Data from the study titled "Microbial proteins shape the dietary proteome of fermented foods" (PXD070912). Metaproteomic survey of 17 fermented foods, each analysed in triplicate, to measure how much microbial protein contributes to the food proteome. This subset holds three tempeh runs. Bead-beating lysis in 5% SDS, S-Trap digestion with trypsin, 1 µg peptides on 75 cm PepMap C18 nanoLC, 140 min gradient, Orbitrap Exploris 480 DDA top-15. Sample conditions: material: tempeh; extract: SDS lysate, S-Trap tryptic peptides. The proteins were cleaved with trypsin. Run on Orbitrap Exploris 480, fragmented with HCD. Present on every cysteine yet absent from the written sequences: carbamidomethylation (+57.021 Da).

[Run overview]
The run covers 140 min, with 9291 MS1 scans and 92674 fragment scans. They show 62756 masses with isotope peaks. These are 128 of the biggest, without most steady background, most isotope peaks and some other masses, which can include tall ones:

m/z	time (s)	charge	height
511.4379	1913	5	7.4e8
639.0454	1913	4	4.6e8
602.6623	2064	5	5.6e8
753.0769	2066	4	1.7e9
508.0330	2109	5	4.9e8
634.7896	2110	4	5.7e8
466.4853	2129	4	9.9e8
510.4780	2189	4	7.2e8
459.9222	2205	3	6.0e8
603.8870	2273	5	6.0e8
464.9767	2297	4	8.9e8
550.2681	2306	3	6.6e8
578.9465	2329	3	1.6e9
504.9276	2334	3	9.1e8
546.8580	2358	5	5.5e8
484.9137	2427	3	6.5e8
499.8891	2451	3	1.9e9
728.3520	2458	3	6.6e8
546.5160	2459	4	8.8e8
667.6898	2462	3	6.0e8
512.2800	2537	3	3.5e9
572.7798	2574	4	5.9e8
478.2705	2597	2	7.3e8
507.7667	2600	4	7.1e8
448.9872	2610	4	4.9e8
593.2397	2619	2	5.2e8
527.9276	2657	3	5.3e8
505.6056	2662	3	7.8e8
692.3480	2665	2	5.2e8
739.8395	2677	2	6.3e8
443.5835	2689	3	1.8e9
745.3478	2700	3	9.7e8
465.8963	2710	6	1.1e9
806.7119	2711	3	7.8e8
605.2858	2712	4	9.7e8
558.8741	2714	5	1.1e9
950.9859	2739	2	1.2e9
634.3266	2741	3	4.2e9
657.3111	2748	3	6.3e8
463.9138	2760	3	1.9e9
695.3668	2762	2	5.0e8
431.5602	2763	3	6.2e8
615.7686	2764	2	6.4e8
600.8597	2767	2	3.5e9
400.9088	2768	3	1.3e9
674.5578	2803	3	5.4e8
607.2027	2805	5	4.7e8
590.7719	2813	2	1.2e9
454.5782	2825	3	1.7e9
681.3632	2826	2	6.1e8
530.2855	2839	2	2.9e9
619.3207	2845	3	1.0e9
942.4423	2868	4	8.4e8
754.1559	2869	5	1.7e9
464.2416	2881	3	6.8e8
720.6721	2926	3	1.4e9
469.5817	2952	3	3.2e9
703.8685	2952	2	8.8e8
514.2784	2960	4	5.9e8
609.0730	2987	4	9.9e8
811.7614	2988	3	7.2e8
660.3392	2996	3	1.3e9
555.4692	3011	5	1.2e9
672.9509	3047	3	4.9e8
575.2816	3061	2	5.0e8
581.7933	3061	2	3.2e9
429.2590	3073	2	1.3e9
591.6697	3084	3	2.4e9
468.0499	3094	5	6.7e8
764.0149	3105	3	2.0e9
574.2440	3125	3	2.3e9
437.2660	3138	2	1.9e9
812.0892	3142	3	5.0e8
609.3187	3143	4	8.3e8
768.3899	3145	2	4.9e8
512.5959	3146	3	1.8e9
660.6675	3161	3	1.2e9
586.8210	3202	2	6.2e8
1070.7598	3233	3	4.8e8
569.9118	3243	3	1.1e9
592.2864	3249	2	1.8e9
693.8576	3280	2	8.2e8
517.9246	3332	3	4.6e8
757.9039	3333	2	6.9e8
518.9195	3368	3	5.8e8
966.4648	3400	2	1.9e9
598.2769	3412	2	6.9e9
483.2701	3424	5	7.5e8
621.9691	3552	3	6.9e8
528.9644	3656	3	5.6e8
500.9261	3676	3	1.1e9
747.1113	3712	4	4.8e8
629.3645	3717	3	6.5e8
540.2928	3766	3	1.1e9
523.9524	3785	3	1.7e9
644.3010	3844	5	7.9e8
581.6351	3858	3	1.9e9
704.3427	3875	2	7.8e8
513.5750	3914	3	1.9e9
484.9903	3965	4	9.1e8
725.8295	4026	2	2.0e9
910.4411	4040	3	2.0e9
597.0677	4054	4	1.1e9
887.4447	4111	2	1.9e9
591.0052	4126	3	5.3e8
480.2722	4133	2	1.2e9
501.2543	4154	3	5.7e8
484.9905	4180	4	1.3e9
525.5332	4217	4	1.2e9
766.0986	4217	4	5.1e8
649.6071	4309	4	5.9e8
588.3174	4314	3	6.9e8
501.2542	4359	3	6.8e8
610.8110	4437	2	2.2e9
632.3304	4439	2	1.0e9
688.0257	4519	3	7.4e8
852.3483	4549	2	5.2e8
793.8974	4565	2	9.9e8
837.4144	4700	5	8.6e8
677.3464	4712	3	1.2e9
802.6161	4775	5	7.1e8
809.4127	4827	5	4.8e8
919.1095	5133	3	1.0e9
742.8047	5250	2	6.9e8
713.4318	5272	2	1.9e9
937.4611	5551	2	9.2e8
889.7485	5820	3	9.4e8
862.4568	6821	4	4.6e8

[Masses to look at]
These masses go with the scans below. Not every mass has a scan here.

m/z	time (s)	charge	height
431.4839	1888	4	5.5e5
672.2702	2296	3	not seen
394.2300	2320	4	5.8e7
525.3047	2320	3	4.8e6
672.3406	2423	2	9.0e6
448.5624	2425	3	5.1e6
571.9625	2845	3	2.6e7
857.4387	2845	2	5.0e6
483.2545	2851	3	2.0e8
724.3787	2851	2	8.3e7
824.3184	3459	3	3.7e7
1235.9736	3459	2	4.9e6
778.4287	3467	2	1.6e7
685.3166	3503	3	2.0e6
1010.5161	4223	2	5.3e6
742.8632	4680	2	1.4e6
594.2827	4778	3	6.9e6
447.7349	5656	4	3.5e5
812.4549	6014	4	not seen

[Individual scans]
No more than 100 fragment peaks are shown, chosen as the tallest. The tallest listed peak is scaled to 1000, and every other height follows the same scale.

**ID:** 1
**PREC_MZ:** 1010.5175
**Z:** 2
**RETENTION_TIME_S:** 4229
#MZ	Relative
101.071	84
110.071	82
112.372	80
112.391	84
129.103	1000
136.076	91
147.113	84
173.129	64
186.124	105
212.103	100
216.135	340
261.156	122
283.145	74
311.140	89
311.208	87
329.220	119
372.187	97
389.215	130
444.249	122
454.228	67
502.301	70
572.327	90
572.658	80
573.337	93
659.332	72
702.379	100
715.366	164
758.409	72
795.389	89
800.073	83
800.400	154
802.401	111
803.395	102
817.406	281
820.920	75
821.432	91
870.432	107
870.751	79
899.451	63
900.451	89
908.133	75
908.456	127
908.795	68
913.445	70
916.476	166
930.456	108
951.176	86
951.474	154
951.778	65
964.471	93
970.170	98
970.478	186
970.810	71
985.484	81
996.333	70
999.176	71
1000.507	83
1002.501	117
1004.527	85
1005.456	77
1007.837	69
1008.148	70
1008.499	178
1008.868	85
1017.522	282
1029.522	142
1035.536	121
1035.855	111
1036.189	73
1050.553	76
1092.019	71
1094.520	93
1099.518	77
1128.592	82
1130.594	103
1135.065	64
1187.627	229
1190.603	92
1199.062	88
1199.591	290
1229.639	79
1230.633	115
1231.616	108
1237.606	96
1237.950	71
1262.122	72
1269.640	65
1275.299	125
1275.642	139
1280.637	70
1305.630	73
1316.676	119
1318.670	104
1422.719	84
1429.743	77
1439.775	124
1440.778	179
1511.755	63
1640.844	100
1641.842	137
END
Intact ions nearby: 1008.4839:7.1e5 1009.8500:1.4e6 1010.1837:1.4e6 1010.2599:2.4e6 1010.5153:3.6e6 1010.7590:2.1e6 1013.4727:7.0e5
Peptide: HLEPNLEGLTVDEAIQNK
Confidence in the match: 99%
Assigned peaks: 147.113 = y1, 261.156 = y2, 389.215 = y3, 502.301 = y4, 573.337 = y5, 702.379 = y6, 817.406 = y7, 916.476 = y8, 1017.522 = y9, 1130.594 = y10, 1187.627 = y11, 1316.676 = y12, 1429.743 = y13, 1640.844 = y15, 820.920 = y15(2+), 1318.670 = b12, 129.103 = y1-H2O, 372.187 = y3-NH3, 899.451 = y8-NH3, 1000.507 = y9-NH3, 454.228 = internal LEPN, 101.071 = imm. Q, 110.071 = imm. H, 1641.842 = y15 isotope

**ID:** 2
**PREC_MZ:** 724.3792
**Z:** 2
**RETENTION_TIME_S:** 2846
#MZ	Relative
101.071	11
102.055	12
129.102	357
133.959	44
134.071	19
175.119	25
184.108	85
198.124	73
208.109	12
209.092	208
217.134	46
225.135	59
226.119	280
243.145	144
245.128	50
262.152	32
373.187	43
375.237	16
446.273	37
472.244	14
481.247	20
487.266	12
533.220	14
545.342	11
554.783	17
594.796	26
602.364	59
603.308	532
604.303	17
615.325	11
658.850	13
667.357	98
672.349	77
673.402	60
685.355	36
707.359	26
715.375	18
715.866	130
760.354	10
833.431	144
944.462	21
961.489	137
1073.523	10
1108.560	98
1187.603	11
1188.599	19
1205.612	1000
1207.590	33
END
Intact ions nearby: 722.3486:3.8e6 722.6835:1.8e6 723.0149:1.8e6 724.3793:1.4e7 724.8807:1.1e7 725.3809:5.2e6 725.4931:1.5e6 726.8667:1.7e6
Peptide: NKPFQCAGVALSR
Confidence in the match: 99%
Assigned peaks: 175.119 = y1, 262.152 = y2, 375.237 = y3, 446.273 = y4, 545.342 = y5, 602.364 = y6, 673.402 = y7, 833.431 = y8, 961.489 = y9, 481.247 = y9(2+), 1108.560 = y10, 554.783 = y10(2+), 1205.612 = y11, 603.308 = y11(2+), 667.357 = y12(2+), 243.145 = b2, 487.266 = b4, 615.325 = b5, 1073.523 = b10, 944.462 = y9-NH3, 472.244 = y9-H2O(2+), 1187.603 = y11-H2O, 594.796 = y11-NH3(2+), 658.850 = y12-NH3(2+), 225.135 = b2-H2O, 226.119 = b2-NH3, 715.375 = parent-H2O(2+), 715.866 = parent-NH3(2+), 217.134 = internal PF-CO, 245.128 = internal PF, 373.187 = internal PFQ, 533.220 = internal PFQC, 101.071 = imm. Q

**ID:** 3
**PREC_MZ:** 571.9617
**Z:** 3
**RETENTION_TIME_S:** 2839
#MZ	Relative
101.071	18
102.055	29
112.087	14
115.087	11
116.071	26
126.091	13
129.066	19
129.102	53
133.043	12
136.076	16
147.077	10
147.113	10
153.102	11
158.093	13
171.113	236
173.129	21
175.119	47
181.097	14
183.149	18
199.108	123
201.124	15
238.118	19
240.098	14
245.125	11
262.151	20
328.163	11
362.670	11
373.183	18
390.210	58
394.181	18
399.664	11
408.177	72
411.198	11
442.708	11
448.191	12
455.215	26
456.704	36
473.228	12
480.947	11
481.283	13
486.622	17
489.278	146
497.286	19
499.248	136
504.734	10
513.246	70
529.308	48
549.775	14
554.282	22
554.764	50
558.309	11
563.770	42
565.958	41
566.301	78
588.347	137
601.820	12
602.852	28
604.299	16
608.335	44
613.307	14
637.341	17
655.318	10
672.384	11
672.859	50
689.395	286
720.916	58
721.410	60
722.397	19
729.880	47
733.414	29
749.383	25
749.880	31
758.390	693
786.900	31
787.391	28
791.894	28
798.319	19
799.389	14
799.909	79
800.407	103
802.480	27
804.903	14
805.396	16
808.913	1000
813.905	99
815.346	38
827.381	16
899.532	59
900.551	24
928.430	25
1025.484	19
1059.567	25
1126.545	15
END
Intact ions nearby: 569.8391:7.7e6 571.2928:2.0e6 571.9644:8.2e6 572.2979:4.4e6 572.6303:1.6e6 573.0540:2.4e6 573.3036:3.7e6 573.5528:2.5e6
Peptide: PTGNERCPLTVVQSR
Confidence in the match: 99%
Assigned peaks: 175.119 = y1, 262.151 = y2, 390.210 = y3, 489.278 = y4, 588.347 = y5, 689.395 = y6, 802.480 = y7, 899.532 = y8, 1059.567 = y9, 608.335 = y10(2+), 672.859 = y11(2+), 729.880 = y12(2+), 758.390 = y13(2+), 808.913 = y14(2+), 199.108 = b2, 655.318 = b6, 328.163 = b6(2+), 815.346 = b7, 408.177 = b7(2+), 456.704 = b8(2+), 1025.484 = b9, 513.246 = b9(2+), 563.770 = b10(2+), 613.307 = b11(2+), 158.093 = y1-NH3, 245.125 = y2-NH3, 373.183 = y3-NH3, 749.383 = y13-H2O(2+), 749.880 = y13-NH3(2+), 799.909 = y14-H2O(2+), 800.407 = y14-NH3(2+), 181.097 = b2-H2O, 238.118 = b3-H2O, 798.319 = b7-NH3, 399.664 = b7-NH3(2+), 448.191 = b8-NH3(2+), 504.734 = b9-NH3(2+), 554.764 = b10-H2O(2+), 604.299 = b11-H2O(2+), 171.113 = a2, 565.958 = parent-H2O(3+), 173.129 = internal TV-CO, 201.124 = internal TV, 101.071 = imm. Q, 102.055 = imm. E, 112.087 = imm. R-NH3, 133.043 = imm. C(cam)

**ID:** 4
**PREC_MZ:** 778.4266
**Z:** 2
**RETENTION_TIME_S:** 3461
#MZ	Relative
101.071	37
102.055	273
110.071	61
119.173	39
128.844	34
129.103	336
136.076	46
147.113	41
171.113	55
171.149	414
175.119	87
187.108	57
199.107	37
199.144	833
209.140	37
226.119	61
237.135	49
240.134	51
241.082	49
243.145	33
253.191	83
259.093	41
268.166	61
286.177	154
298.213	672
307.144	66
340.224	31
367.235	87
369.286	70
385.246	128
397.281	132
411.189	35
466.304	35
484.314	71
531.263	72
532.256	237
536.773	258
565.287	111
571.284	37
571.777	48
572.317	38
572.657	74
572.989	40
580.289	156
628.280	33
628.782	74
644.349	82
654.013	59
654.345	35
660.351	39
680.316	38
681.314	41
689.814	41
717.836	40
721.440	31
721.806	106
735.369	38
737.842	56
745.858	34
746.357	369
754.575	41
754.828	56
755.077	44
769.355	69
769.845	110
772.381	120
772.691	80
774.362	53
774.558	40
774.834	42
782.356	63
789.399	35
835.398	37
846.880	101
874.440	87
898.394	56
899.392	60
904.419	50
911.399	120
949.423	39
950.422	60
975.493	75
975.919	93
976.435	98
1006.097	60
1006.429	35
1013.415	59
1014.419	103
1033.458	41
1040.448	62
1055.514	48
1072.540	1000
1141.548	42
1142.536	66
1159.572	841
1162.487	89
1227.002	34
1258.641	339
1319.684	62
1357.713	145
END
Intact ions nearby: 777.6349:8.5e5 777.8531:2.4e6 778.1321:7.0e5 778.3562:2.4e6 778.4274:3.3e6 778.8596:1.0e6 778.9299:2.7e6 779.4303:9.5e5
Peptide: VVVVSPTTEINQNR
Confidence in the match: 99%
Assigned peaks: 175.119 = y1, 531.263 = y4, 644.349 = y5, 874.440 = y7, 975.493 = y8, 1072.540 = y9, 536.773 = y9(2+), 1159.572 = y10, 580.289 = y10(2+), 1258.641 = y11, 1357.713 = y12, 199.144 = b2, 298.213 = b3, 397.281 = b4, 484.314 = b5, 1055.514 = y9-NH3, 1142.536 = y10-NH3, 571.284 = y10-H2O(2+), 571.777 = y10-NH3(2+), 466.304 = b5-H2O, 171.149 = a2, 369.286 = a4, 187.108 = internal VS, 199.107 = internal PT, 268.166 = internal VVS-H2O, 286.177 = internal VVS, 385.246 = internal VVVS, 101.071 = imm. Q, 102.055 = imm. E
Another precursor seems to contribute: IGENKDAM[+15.9949]DGWFR, charge 2, m/z 777.85; its peaks: 171.113 = b2, 565.287 = y4, 680.316 = y5, 898.394 = y7, 1013.415 = y8

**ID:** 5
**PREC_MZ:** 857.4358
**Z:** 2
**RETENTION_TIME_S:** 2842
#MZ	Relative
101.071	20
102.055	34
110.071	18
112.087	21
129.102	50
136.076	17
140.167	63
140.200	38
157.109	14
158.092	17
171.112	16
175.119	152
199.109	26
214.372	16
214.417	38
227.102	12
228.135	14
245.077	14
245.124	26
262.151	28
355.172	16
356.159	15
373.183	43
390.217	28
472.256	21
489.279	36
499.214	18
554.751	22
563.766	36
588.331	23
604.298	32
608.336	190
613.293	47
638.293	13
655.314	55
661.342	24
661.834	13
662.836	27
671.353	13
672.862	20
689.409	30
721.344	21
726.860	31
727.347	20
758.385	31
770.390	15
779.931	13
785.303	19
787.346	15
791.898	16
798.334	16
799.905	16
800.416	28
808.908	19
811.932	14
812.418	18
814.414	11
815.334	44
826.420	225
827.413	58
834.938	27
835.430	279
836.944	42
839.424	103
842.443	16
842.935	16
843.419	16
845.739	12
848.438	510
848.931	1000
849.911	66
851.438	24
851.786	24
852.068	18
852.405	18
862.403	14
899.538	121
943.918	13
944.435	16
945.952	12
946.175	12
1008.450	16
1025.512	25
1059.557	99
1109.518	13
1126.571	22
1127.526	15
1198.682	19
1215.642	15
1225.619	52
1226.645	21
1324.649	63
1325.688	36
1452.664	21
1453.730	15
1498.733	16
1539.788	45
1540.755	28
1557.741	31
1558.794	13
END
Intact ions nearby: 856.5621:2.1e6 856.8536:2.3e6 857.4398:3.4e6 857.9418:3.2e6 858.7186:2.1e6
Same neutral mass as scan 3, at another charge and at about the same time. Shared peaks include that scan's y3, y4, y8, y9, y10(2+), y11(2+), y13(2+) and y14(2+).
Peptide: PTGNERCPLTVVQSR
Confidence in the match: 99%
Assigned peaks: 175.119 = y1, 262.151 = y2, 390.217 = y3, 489.279 = y4, 899.538 = y8, 1059.557 = y9, 1215.642 = y10, 608.336 = y10(2+), 672.862 = y11(2+), 758.385 = y13(2+), 808.908 = y14(2+), 199.109 = b2, 499.214 = b5, 655.314 = b6, 815.334 = b7, 563.766 = b10(2+), 1225.619 = b11, 613.293 = b11(2+), 1324.649 = b12, 662.836 = b12(2+), 726.860 = b13(2+), 1539.788 = b14, 770.390 = b14(2+), 157.109 = y1-H2O, 158.092 = y1-NH3, 245.124 = y2-NH3, 373.183 = y3-NH3, 472.256 = y4-NH3, 1498.733 = y13-NH3, 799.905 = y14-H2O(2+), 638.293 = b6-NH3, 798.334 = b7-NH3, 1008.450 = b9-NH3, 1109.518 = b10-NH3, 604.298 = b11-H2O(2+), 171.112 = a2, 228.135 = a3, 787.346 = a7, 848.438 = parent-H2O(2+), 848.931 = parent-NH3(2+), 101.071 = imm. Q, 102.055 = imm. E, 112.087 = imm. R-NH3

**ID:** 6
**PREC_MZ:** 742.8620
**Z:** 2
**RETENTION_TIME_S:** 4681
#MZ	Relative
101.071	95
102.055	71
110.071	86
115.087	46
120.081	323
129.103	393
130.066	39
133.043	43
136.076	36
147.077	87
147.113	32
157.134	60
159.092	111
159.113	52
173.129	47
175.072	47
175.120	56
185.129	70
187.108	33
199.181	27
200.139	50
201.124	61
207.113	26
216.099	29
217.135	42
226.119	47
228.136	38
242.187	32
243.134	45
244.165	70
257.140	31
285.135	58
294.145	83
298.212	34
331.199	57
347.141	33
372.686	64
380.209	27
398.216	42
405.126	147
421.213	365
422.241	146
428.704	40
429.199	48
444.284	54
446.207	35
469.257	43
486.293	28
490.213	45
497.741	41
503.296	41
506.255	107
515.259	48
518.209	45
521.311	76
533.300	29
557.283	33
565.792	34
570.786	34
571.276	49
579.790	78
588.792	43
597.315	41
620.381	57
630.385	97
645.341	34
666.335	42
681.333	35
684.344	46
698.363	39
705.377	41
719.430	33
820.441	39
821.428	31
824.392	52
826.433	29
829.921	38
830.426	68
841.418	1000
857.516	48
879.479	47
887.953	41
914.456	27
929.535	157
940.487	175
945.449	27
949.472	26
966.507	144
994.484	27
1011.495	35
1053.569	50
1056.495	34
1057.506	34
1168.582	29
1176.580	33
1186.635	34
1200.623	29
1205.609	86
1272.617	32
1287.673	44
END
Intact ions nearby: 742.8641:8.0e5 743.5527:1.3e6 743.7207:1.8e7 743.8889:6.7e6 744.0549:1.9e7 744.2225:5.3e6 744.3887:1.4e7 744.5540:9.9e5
Peptide: SSDDISCVVVKFQ as its M+1 isotope
Confidence in the match: 99%
Assigned peaks: 147.077 = y1, 294.145 = y2, 422.241 = y3, 521.311 = y4, 620.381 = y5, 879.479 = y7, 966.507 = y8, 175.072 = b2, 405.126 = b4, 518.209 = b5, 503.296 = y4-H2O, 949.472 = y8-NH3, 490.213 = a5, 101.071 = imm. Q, 120.081 = imm. F, 133.043 = imm. C(cam)

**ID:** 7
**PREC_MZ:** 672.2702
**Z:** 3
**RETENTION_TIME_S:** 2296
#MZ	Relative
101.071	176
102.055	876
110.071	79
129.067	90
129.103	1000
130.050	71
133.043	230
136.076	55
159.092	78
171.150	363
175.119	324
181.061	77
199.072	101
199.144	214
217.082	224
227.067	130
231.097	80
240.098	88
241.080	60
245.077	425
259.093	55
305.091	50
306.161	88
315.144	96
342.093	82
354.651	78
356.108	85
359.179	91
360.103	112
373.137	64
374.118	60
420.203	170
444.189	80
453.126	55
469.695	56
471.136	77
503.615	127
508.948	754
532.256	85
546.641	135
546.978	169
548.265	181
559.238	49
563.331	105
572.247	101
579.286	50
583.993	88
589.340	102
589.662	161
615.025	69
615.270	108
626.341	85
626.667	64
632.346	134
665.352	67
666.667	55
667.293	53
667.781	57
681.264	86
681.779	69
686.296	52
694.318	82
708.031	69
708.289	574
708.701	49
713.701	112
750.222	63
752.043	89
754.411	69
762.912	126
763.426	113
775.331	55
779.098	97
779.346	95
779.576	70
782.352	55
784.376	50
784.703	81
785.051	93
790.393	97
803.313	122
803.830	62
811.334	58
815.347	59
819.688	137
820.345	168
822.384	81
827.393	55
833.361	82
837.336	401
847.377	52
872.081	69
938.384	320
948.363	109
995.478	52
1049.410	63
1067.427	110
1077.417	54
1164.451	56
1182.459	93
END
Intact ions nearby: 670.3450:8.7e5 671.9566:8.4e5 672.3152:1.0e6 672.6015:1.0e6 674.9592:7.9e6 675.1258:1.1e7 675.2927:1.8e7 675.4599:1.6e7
Peptide: VVCGSSNEDETECQNMR
Confidence in the match: 99%
Assigned peaks: 175.119 = y1, 306.161 = y2, 420.203 = y3, 548.265 = y4, 708.289 = y5, 354.651 = y5(2+), 837.336 = y6, 938.384 = y7, 469.695 = y7(2+), 1067.427 = y8, 1182.459 = y9, 199.144 = b2, 359.179 = b3, 1077.417 = b10, 1049.410 = y8-H2O, 1164.451 = y9-H2O, 572.247 = b6-H2O, 686.296 = b7-H2O, 171.150 = a2, 305.091 = internal CGS, 356.108 = internal EDE-H2O, 374.118 = internal EDE, 101.071 = imm. Q, 102.055 = imm. E, 133.043 = imm. C(cam)

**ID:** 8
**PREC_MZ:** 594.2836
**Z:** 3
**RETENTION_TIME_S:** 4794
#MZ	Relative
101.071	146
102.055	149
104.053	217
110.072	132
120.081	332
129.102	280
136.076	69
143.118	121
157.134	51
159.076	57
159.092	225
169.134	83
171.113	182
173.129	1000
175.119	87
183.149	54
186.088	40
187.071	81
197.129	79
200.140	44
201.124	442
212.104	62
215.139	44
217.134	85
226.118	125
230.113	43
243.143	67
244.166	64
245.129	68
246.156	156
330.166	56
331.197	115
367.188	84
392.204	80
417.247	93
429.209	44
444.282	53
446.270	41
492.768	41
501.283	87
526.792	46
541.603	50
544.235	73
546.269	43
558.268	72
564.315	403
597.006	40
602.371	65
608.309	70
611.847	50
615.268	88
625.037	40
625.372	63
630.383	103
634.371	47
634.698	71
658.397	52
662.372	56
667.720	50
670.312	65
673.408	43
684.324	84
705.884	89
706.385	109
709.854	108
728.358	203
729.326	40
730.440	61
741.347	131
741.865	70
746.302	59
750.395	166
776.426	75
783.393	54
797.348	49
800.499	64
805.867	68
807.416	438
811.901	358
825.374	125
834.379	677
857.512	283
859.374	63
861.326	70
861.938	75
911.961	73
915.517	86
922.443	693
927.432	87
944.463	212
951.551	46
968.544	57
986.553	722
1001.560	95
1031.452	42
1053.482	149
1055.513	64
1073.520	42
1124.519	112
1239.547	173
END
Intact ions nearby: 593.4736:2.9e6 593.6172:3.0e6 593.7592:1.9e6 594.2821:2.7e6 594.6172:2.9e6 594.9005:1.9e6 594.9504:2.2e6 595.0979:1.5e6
Peptide: IGENKDAMDWWFRL
Confidence in the match: 75%
Assigned peaks: 807.416 = y5, 922.443 = y6, 1053.482 = y7, 1124.519 = y8, 1239.547 = y9, 684.324 = y10(2+), 741.347 = y11(2+), 805.867 = y12(2+), 834.379 = y13(2+), 171.113 = b2, 728.358 = b7, 859.374 = b8, 825.374 = b13(2+), 797.348 = y12-NH3(2+), 143.118 = a2, 102.055 = imm. E, 104.053 = imm. M, 120.081 = imm. F, 159.092 = imm. W

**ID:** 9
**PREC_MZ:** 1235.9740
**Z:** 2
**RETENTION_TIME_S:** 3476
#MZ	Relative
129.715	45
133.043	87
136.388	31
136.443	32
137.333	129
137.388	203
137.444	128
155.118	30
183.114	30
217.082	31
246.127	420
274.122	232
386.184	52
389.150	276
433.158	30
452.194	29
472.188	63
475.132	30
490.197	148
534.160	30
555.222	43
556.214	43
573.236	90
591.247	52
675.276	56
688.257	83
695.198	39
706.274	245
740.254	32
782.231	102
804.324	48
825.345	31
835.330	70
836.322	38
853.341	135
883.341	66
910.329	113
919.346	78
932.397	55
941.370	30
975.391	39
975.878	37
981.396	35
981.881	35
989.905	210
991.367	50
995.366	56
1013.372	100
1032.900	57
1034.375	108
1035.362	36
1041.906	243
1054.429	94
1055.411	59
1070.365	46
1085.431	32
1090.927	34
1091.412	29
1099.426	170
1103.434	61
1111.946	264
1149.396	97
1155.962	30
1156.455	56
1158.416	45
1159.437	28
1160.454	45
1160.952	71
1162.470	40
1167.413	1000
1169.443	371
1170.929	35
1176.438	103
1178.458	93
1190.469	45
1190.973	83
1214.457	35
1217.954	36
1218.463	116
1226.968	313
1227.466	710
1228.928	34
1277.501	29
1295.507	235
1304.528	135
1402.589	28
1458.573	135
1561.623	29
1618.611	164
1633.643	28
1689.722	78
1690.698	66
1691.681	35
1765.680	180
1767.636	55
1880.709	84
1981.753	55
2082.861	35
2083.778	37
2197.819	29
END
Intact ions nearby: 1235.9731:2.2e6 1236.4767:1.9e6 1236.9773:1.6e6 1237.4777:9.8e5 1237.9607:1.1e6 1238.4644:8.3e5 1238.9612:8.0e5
Peptide: CLDTTDFCYKPCKSSDEDDD
Confidence in the match: 99%
Assigned peaks: 695.198 = y6, 782.231 = y7, 910.329 = y8, 1070.365 = y9, 1167.413 = y10, 1295.507 = y11, 1458.573 = y12, 1618.611 = y13, 1765.680 = y14, 883.341 = y14(2+), 1880.709 = y15, 1981.753 = y16, 991.367 = y16(2+), 1041.906 = y17(2+), 2197.819 = y18, 1099.426 = y18(2+), 1155.962 = y19(2+), 274.122 = b2, 389.150 = b3, 490.197 = b4, 591.247 = b5, 706.274 = b6, 853.341 = b7, 1013.372 = b8, 1176.438 = b9, 1304.528 = b10, 1561.623 = b12, 1689.722 = b13, 932.397 = b15(2+), 989.905 = b16(2+), 1054.429 = b17(2+), 1111.946 = b18(2+), 1169.443 = b19(2+), 475.132 = y4-H2O, 1149.396 = y10-H2O, 1277.501 = y11-H2O, 1032.900 = y17-H2O(2+), 472.188 = b4-H2O, 573.236 = b5-H2O, 688.257 = b6-H2O, 835.330 = b7-H2O, 995.366 = b8-H2O, 1158.416 = b9-H2O, 981.396 = b16-NH3(2+), 1103.434 = b18-NH3(2+), 1160.454 = b19-H2O(2+), 1160.952 = b19-NH3(2+), 133.043 = a1, 246.127 = a2, 825.345 = a7, 1226.968 = parent-H2O(2+), 1227.466 = parent-NH3(2+), 217.082 = internal DT, 386.184 = internal KPC, 433.158 = internal DTTD, 675.276 = internal PCKSSD, 1156.455 = y19(2+) isotope

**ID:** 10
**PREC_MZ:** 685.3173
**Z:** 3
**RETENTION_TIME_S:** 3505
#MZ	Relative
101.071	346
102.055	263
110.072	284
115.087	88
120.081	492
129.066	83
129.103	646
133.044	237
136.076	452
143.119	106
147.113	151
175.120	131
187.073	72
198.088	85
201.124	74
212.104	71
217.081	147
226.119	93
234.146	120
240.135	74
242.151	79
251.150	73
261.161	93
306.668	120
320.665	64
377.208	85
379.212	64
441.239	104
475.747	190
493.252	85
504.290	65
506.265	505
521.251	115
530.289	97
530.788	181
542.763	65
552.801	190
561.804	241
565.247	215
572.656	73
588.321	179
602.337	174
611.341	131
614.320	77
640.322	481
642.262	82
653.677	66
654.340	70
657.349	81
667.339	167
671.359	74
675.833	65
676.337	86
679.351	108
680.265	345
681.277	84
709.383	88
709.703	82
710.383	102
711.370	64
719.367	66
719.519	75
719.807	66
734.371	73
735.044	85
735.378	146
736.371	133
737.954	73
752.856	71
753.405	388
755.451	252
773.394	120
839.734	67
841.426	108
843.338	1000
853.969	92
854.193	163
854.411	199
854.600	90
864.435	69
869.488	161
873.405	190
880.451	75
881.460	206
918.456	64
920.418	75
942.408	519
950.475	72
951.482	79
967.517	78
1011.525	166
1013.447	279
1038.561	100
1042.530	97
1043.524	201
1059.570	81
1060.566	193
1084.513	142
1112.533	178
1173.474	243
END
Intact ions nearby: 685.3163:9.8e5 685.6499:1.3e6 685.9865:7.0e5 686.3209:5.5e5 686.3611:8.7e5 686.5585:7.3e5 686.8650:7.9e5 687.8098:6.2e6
Peptide: LHQNFIQCAVYDSDESK
Confidence in the match: 99%
Assigned peaks: 147.113 = y1, 234.146 = y2, 565.247 = y5, 843.338 = y7, 942.408 = y8, 1013.447 = y9, 1173.474 = y10, 251.150 = b2, 379.212 = b3, 493.252 = b4, 640.322 = b5, 320.665 = b5(2+), 753.405 = b6, 377.208 = b6(2+), 881.460 = b7, 441.239 = b7(2+), 521.251 = b8(2+), 1112.533 = b9, 129.103 = y1-H2O, 642.262 = y11-H2O(2+), 864.435 = b7-NH3, 101.071 = imm. Q, 102.055 = imm. E, 110.072 = imm. H, 120.081 = imm. F, 133.044 = imm. C(cam), 136.076 = imm. Y

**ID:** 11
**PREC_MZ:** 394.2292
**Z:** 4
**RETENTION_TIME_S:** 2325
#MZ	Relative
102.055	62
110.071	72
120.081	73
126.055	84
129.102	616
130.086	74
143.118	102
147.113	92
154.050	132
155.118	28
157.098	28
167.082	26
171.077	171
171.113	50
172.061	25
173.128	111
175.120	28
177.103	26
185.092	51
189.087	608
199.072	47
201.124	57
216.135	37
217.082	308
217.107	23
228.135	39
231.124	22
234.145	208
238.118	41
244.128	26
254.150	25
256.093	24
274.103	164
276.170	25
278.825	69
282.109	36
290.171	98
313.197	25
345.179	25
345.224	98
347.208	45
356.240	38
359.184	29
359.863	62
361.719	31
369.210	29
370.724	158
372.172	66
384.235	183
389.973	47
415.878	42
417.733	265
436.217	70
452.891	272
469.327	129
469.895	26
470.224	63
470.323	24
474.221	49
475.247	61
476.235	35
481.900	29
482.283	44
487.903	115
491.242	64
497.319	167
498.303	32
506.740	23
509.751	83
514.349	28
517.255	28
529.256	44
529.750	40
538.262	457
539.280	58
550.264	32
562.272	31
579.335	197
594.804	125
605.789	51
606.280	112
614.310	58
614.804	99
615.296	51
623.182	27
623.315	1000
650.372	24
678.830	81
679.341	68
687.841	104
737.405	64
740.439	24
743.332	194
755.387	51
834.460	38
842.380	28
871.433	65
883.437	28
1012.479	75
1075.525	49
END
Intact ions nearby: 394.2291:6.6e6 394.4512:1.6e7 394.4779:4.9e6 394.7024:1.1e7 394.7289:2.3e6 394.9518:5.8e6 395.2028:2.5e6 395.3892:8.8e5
Peptide: RGVAIKDPSAPHGLR
Confidence in the match: 99%
Assigned peaks: 175.120 = y1, 345.224 = y3, 482.283 = y4, 579.335 = y5, 290.171 = y5(2+), 650.372 = y6, 737.405 = y7, 369.210 = y7(2+), 834.460 = y8, 417.733 = y8(2+), 278.825 = y8(3+), 475.247 = y9(2+), 359.863 = y10(3+), 313.197 = b3, 384.235 = b4, 497.319 = b5, 740.439 = b7, 370.724 = b7(2+), 361.719 = b7-H2O(2+), 356.240 = a4, 469.327 = a5, 389.973 = parent-NH3(4+), 110.071 = imm. H

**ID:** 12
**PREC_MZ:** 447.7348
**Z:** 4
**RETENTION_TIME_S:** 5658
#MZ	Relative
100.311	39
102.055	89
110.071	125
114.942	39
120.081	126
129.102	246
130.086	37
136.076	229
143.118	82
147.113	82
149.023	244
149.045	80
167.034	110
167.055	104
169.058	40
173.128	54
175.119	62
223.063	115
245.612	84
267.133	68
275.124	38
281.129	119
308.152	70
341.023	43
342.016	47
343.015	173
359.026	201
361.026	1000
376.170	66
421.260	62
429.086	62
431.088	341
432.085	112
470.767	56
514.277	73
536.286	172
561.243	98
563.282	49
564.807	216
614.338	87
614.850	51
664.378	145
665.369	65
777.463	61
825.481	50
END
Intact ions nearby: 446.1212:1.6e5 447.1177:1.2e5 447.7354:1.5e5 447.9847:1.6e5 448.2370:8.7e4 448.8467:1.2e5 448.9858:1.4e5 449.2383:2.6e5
Peptide: THHNAVTSYLKDVFR
Confidence in the match: 99%
Assigned peaks: 175.119 = y1, 421.260 = y3, 536.286 = y4, 664.378 = y5, 777.463 = y6, 470.767 = y7(2+), 514.277 = y8(2+), 564.807 = y9(2+), 614.338 = y10(2+), 376.170 = b3, 245.612 = b4(2+), 561.243 = b5, 281.129 = b5(2+), 110.071 = imm. H, 120.081 = imm. F, 136.076 = imm. Y

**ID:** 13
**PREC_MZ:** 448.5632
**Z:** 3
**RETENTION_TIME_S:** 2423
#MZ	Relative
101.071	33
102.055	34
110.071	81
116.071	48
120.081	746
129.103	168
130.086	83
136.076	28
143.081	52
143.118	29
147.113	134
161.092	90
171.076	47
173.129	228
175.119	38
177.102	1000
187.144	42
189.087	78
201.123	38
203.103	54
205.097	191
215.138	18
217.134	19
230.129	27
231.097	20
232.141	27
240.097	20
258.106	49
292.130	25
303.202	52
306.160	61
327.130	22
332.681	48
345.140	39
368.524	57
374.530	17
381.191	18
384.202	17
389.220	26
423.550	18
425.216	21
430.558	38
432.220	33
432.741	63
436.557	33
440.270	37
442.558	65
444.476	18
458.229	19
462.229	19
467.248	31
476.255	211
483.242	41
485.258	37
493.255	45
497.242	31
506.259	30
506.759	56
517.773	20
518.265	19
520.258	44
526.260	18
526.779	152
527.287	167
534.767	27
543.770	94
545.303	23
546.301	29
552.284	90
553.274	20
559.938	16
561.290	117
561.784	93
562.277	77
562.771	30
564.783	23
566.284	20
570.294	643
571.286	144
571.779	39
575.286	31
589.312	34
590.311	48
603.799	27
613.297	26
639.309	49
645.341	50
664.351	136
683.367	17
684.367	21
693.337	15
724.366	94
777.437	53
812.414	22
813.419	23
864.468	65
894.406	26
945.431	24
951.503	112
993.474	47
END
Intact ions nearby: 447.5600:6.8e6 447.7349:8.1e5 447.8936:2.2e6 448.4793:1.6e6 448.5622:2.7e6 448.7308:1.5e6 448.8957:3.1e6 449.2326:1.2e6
Peptide: GFSTSSLHSHGVK
Confidence in the match: 99%
Assigned peaks: 147.113 = y1, 303.202 = y3, 664.351 = y6, 332.681 = y6(2+), 777.437 = y7, 389.220 = y7(2+), 864.468 = y8, 432.741 = y8(2+), 951.503 = y9, 476.255 = y9(2+), 526.779 = y10(2+), 570.294 = y11(2+), 205.097 = b2, 292.130 = b3, 129.103 = y1-H2O, 130.086 = y1-NH3, 467.248 = y9-H2O(2+), 517.773 = y10-H2O(2+), 518.265 = y10-NH3(2+), 561.290 = y11-H2O(2+), 561.784 = y11-NH3(2+), 177.102 = a2, 442.558 = parent-H2O(3+), 161.092 = internal ST-CO, 171.076 = internal ST-H2O, 173.129 = internal SL-CO, 189.087 = internal ST, 201.123 = internal SL, 381.191 = internal SHGV, 425.216 = internal SSLH, 110.071 = imm. H, 120.081 = imm. F

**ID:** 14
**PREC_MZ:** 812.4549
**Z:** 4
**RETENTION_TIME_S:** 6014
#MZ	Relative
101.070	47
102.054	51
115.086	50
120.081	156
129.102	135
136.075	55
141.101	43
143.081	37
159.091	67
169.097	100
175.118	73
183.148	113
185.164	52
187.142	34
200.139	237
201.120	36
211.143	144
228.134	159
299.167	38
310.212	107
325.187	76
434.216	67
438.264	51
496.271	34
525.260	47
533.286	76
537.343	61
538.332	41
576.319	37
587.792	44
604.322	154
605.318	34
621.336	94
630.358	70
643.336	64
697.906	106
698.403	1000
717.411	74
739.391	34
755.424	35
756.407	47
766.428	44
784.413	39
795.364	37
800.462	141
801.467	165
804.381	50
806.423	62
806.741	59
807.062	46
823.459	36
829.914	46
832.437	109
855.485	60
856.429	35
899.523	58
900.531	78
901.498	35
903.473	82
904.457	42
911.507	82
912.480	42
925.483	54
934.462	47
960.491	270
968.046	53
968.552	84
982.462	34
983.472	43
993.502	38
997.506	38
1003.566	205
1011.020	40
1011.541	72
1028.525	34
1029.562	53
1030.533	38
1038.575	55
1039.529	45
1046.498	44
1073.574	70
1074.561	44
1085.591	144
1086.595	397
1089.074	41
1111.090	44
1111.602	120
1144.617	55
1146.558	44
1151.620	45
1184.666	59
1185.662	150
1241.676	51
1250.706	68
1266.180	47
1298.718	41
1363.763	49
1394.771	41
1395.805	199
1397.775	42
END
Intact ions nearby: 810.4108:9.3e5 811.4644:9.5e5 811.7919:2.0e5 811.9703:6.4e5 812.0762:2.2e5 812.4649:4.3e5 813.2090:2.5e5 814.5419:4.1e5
Peptide: KGGPGITQADLLVINKTDLAPAIGADLAVMQR
Confidence in the match: 99%
Assigned peaks: 175.118 = y1, 434.216 = y3, 533.286 = y4, 604.322 = y5, 717.411 = y6, 832.437 = y7, 903.473 = y8, 960.491 = y9, 1073.574 = y10, 1144.617 = y11, 1241.676 = y12, 621.336 = y12(2+), 925.483 = b10, 576.319 = b12(2+), 1250.706 = b13, 911.507 = b18(2+), 968.046 = b19(2+), 1003.566 = b20(2+), 169.097 = b2-NH3, 325.187 = internal GPGI, 101.070 = imm. Q, 968.552 = b19(2+) isotope

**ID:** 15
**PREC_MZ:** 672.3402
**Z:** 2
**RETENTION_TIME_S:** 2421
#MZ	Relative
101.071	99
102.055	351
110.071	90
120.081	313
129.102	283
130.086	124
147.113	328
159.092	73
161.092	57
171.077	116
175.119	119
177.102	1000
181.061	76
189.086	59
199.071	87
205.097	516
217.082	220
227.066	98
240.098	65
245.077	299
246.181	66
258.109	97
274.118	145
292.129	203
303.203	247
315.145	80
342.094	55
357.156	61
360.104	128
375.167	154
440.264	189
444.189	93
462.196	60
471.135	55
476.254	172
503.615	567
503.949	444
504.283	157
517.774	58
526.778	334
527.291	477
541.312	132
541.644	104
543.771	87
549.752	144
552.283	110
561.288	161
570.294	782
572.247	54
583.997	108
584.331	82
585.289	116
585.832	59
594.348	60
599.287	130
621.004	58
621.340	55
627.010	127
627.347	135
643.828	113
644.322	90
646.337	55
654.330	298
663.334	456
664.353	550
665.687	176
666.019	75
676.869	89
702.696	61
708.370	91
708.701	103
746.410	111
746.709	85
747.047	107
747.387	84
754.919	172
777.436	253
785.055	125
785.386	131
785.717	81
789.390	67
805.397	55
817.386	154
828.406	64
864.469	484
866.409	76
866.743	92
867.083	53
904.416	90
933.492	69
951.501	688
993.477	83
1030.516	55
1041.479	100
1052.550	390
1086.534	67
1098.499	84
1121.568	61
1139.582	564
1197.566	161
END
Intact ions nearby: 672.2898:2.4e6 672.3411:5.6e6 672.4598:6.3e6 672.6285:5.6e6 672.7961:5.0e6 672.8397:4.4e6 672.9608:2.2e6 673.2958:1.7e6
Same neutral mass as scan 13, at another charge and at about the same time. Recurring here: that scan's y3, y6, y7, y8, y9, y9(2+), y10(2+) and y11(2+).
Peptide: GFSTSSLHSHGVK
Confidence in the match: 99%
Assigned peaks: 147.113 = y1, 246.181 = y2, 303.203 = y3, 440.264 = y4, 527.291 = y5, 664.353 = y6, 777.436 = y7, 864.469 = y8, 951.501 = y9, 476.254 = y9(2+), 1052.550 = y10, 526.778 = y10(2+), 1139.582 = y11, 570.294 = y11(2+), 643.828 = y12(2+), 205.097 = b2, 292.129 = b3, 817.386 = b8, 904.416 = b9, 1041.479 = b10, 1098.499 = b11, 549.752 = b11(2+), 1197.566 = b12, 599.287 = b12(2+), 129.102 = y1-H2O, 130.086 = y1-NH3, 646.337 = y6-H2O, 933.492 = y9-H2O, 517.774 = y10-H2O(2+), 1121.568 = y11-H2O, 561.288 = y11-H2O(2+), 274.118 = b3-H2O, 375.167 = b4-H2O, 462.196 = b5-H2O, 177.102 = a2, 789.390 = a8, 663.334 = parent-H2O(2+), 161.092 = internal ST-CO, 171.077 = internal ST-H2O, 189.086 = internal ST, 110.071 = imm. H, 120.081 = imm. F

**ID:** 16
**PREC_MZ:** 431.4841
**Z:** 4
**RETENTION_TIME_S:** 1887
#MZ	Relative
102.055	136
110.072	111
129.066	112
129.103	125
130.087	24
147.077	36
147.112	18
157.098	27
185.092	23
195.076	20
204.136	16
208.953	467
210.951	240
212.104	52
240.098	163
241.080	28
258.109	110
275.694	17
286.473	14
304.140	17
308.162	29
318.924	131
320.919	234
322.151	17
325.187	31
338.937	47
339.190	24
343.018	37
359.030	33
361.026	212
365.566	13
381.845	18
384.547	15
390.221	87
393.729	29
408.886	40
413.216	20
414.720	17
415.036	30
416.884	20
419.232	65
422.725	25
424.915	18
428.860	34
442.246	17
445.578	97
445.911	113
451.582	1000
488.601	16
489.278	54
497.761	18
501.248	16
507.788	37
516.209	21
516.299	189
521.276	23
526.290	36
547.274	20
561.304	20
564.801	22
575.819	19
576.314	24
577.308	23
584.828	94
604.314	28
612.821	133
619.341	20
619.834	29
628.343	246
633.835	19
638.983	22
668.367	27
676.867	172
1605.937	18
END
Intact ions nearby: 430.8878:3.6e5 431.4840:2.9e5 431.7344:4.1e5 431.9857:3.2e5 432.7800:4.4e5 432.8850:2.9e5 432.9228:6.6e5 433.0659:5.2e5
Peptide: EQIPSHPPRRPSHGK
Confidence in the match: 99%
Assigned peaks: 147.112 = y1, 204.136 = y2, 516.299 = y9(2+), 584.828 = y10(2+), 390.221 = y10(3+), 628.343 = y11(2+), 419.232 = y11(3+), 676.867 = y12(2+), 451.582 = y12(3+), 338.937 = y12(4+), 489.278 = y13(3+), 258.109 = b2, 129.103 = y1-H2O, 130.087 = y1-NH3, 507.788 = y9-NH3(2+), 575.819 = y10-H2O(2+), 576.314 = y10-NH3(2+), 619.341 = y11-H2O(2+), 619.834 = y11-NH3(2+), 240.098 = b2-H2O, 241.080 = b2-NH3, 102.055 = a1, 157.098 = internal PS-CO, 185.092 = internal PS, 304.140 = internal PSH-H2O, 322.151 = internal PSH, 110.072 = imm. H, 339.190 = y12(4+) isotope

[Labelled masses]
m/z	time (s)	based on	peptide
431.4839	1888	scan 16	EQIPSHPPRRPSHGK
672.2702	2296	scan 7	VVCGSSNEDETECQNMR
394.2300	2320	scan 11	RGVAIKDPSAPHGLR
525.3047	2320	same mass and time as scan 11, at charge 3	RGVAIKDPSAPHGLR
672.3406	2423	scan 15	GFSTSSLHSHGVK
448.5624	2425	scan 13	GFSTSSLHSHGVK
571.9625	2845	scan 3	PTGNERCPLTVVQSR
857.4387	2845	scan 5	PTGNERCPLTVVQSR
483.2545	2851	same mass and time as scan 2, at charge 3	NKPFQCAGVALSR
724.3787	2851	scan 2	NKPFQCAGVALSR
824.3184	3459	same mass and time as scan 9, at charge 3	CLDTTDFCYKPCKSSDEDDD
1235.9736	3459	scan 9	CLDTTDFCYKPCKSSDEDDD
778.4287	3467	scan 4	VVVVSPTTEINQNR
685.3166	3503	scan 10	LHQNFIQCAVYDSDESK
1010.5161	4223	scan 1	HLEPNLEGLTVDEAIQNK
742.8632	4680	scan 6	SSDDISCVVVKFQ as its M+1 isotope
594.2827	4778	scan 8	IGENKDAMDWWFRL (uncertain)
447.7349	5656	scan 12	THHNAVTSYLKDVFR
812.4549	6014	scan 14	KGGPGITQADLLVINKTDLAPAIGADLAVMQR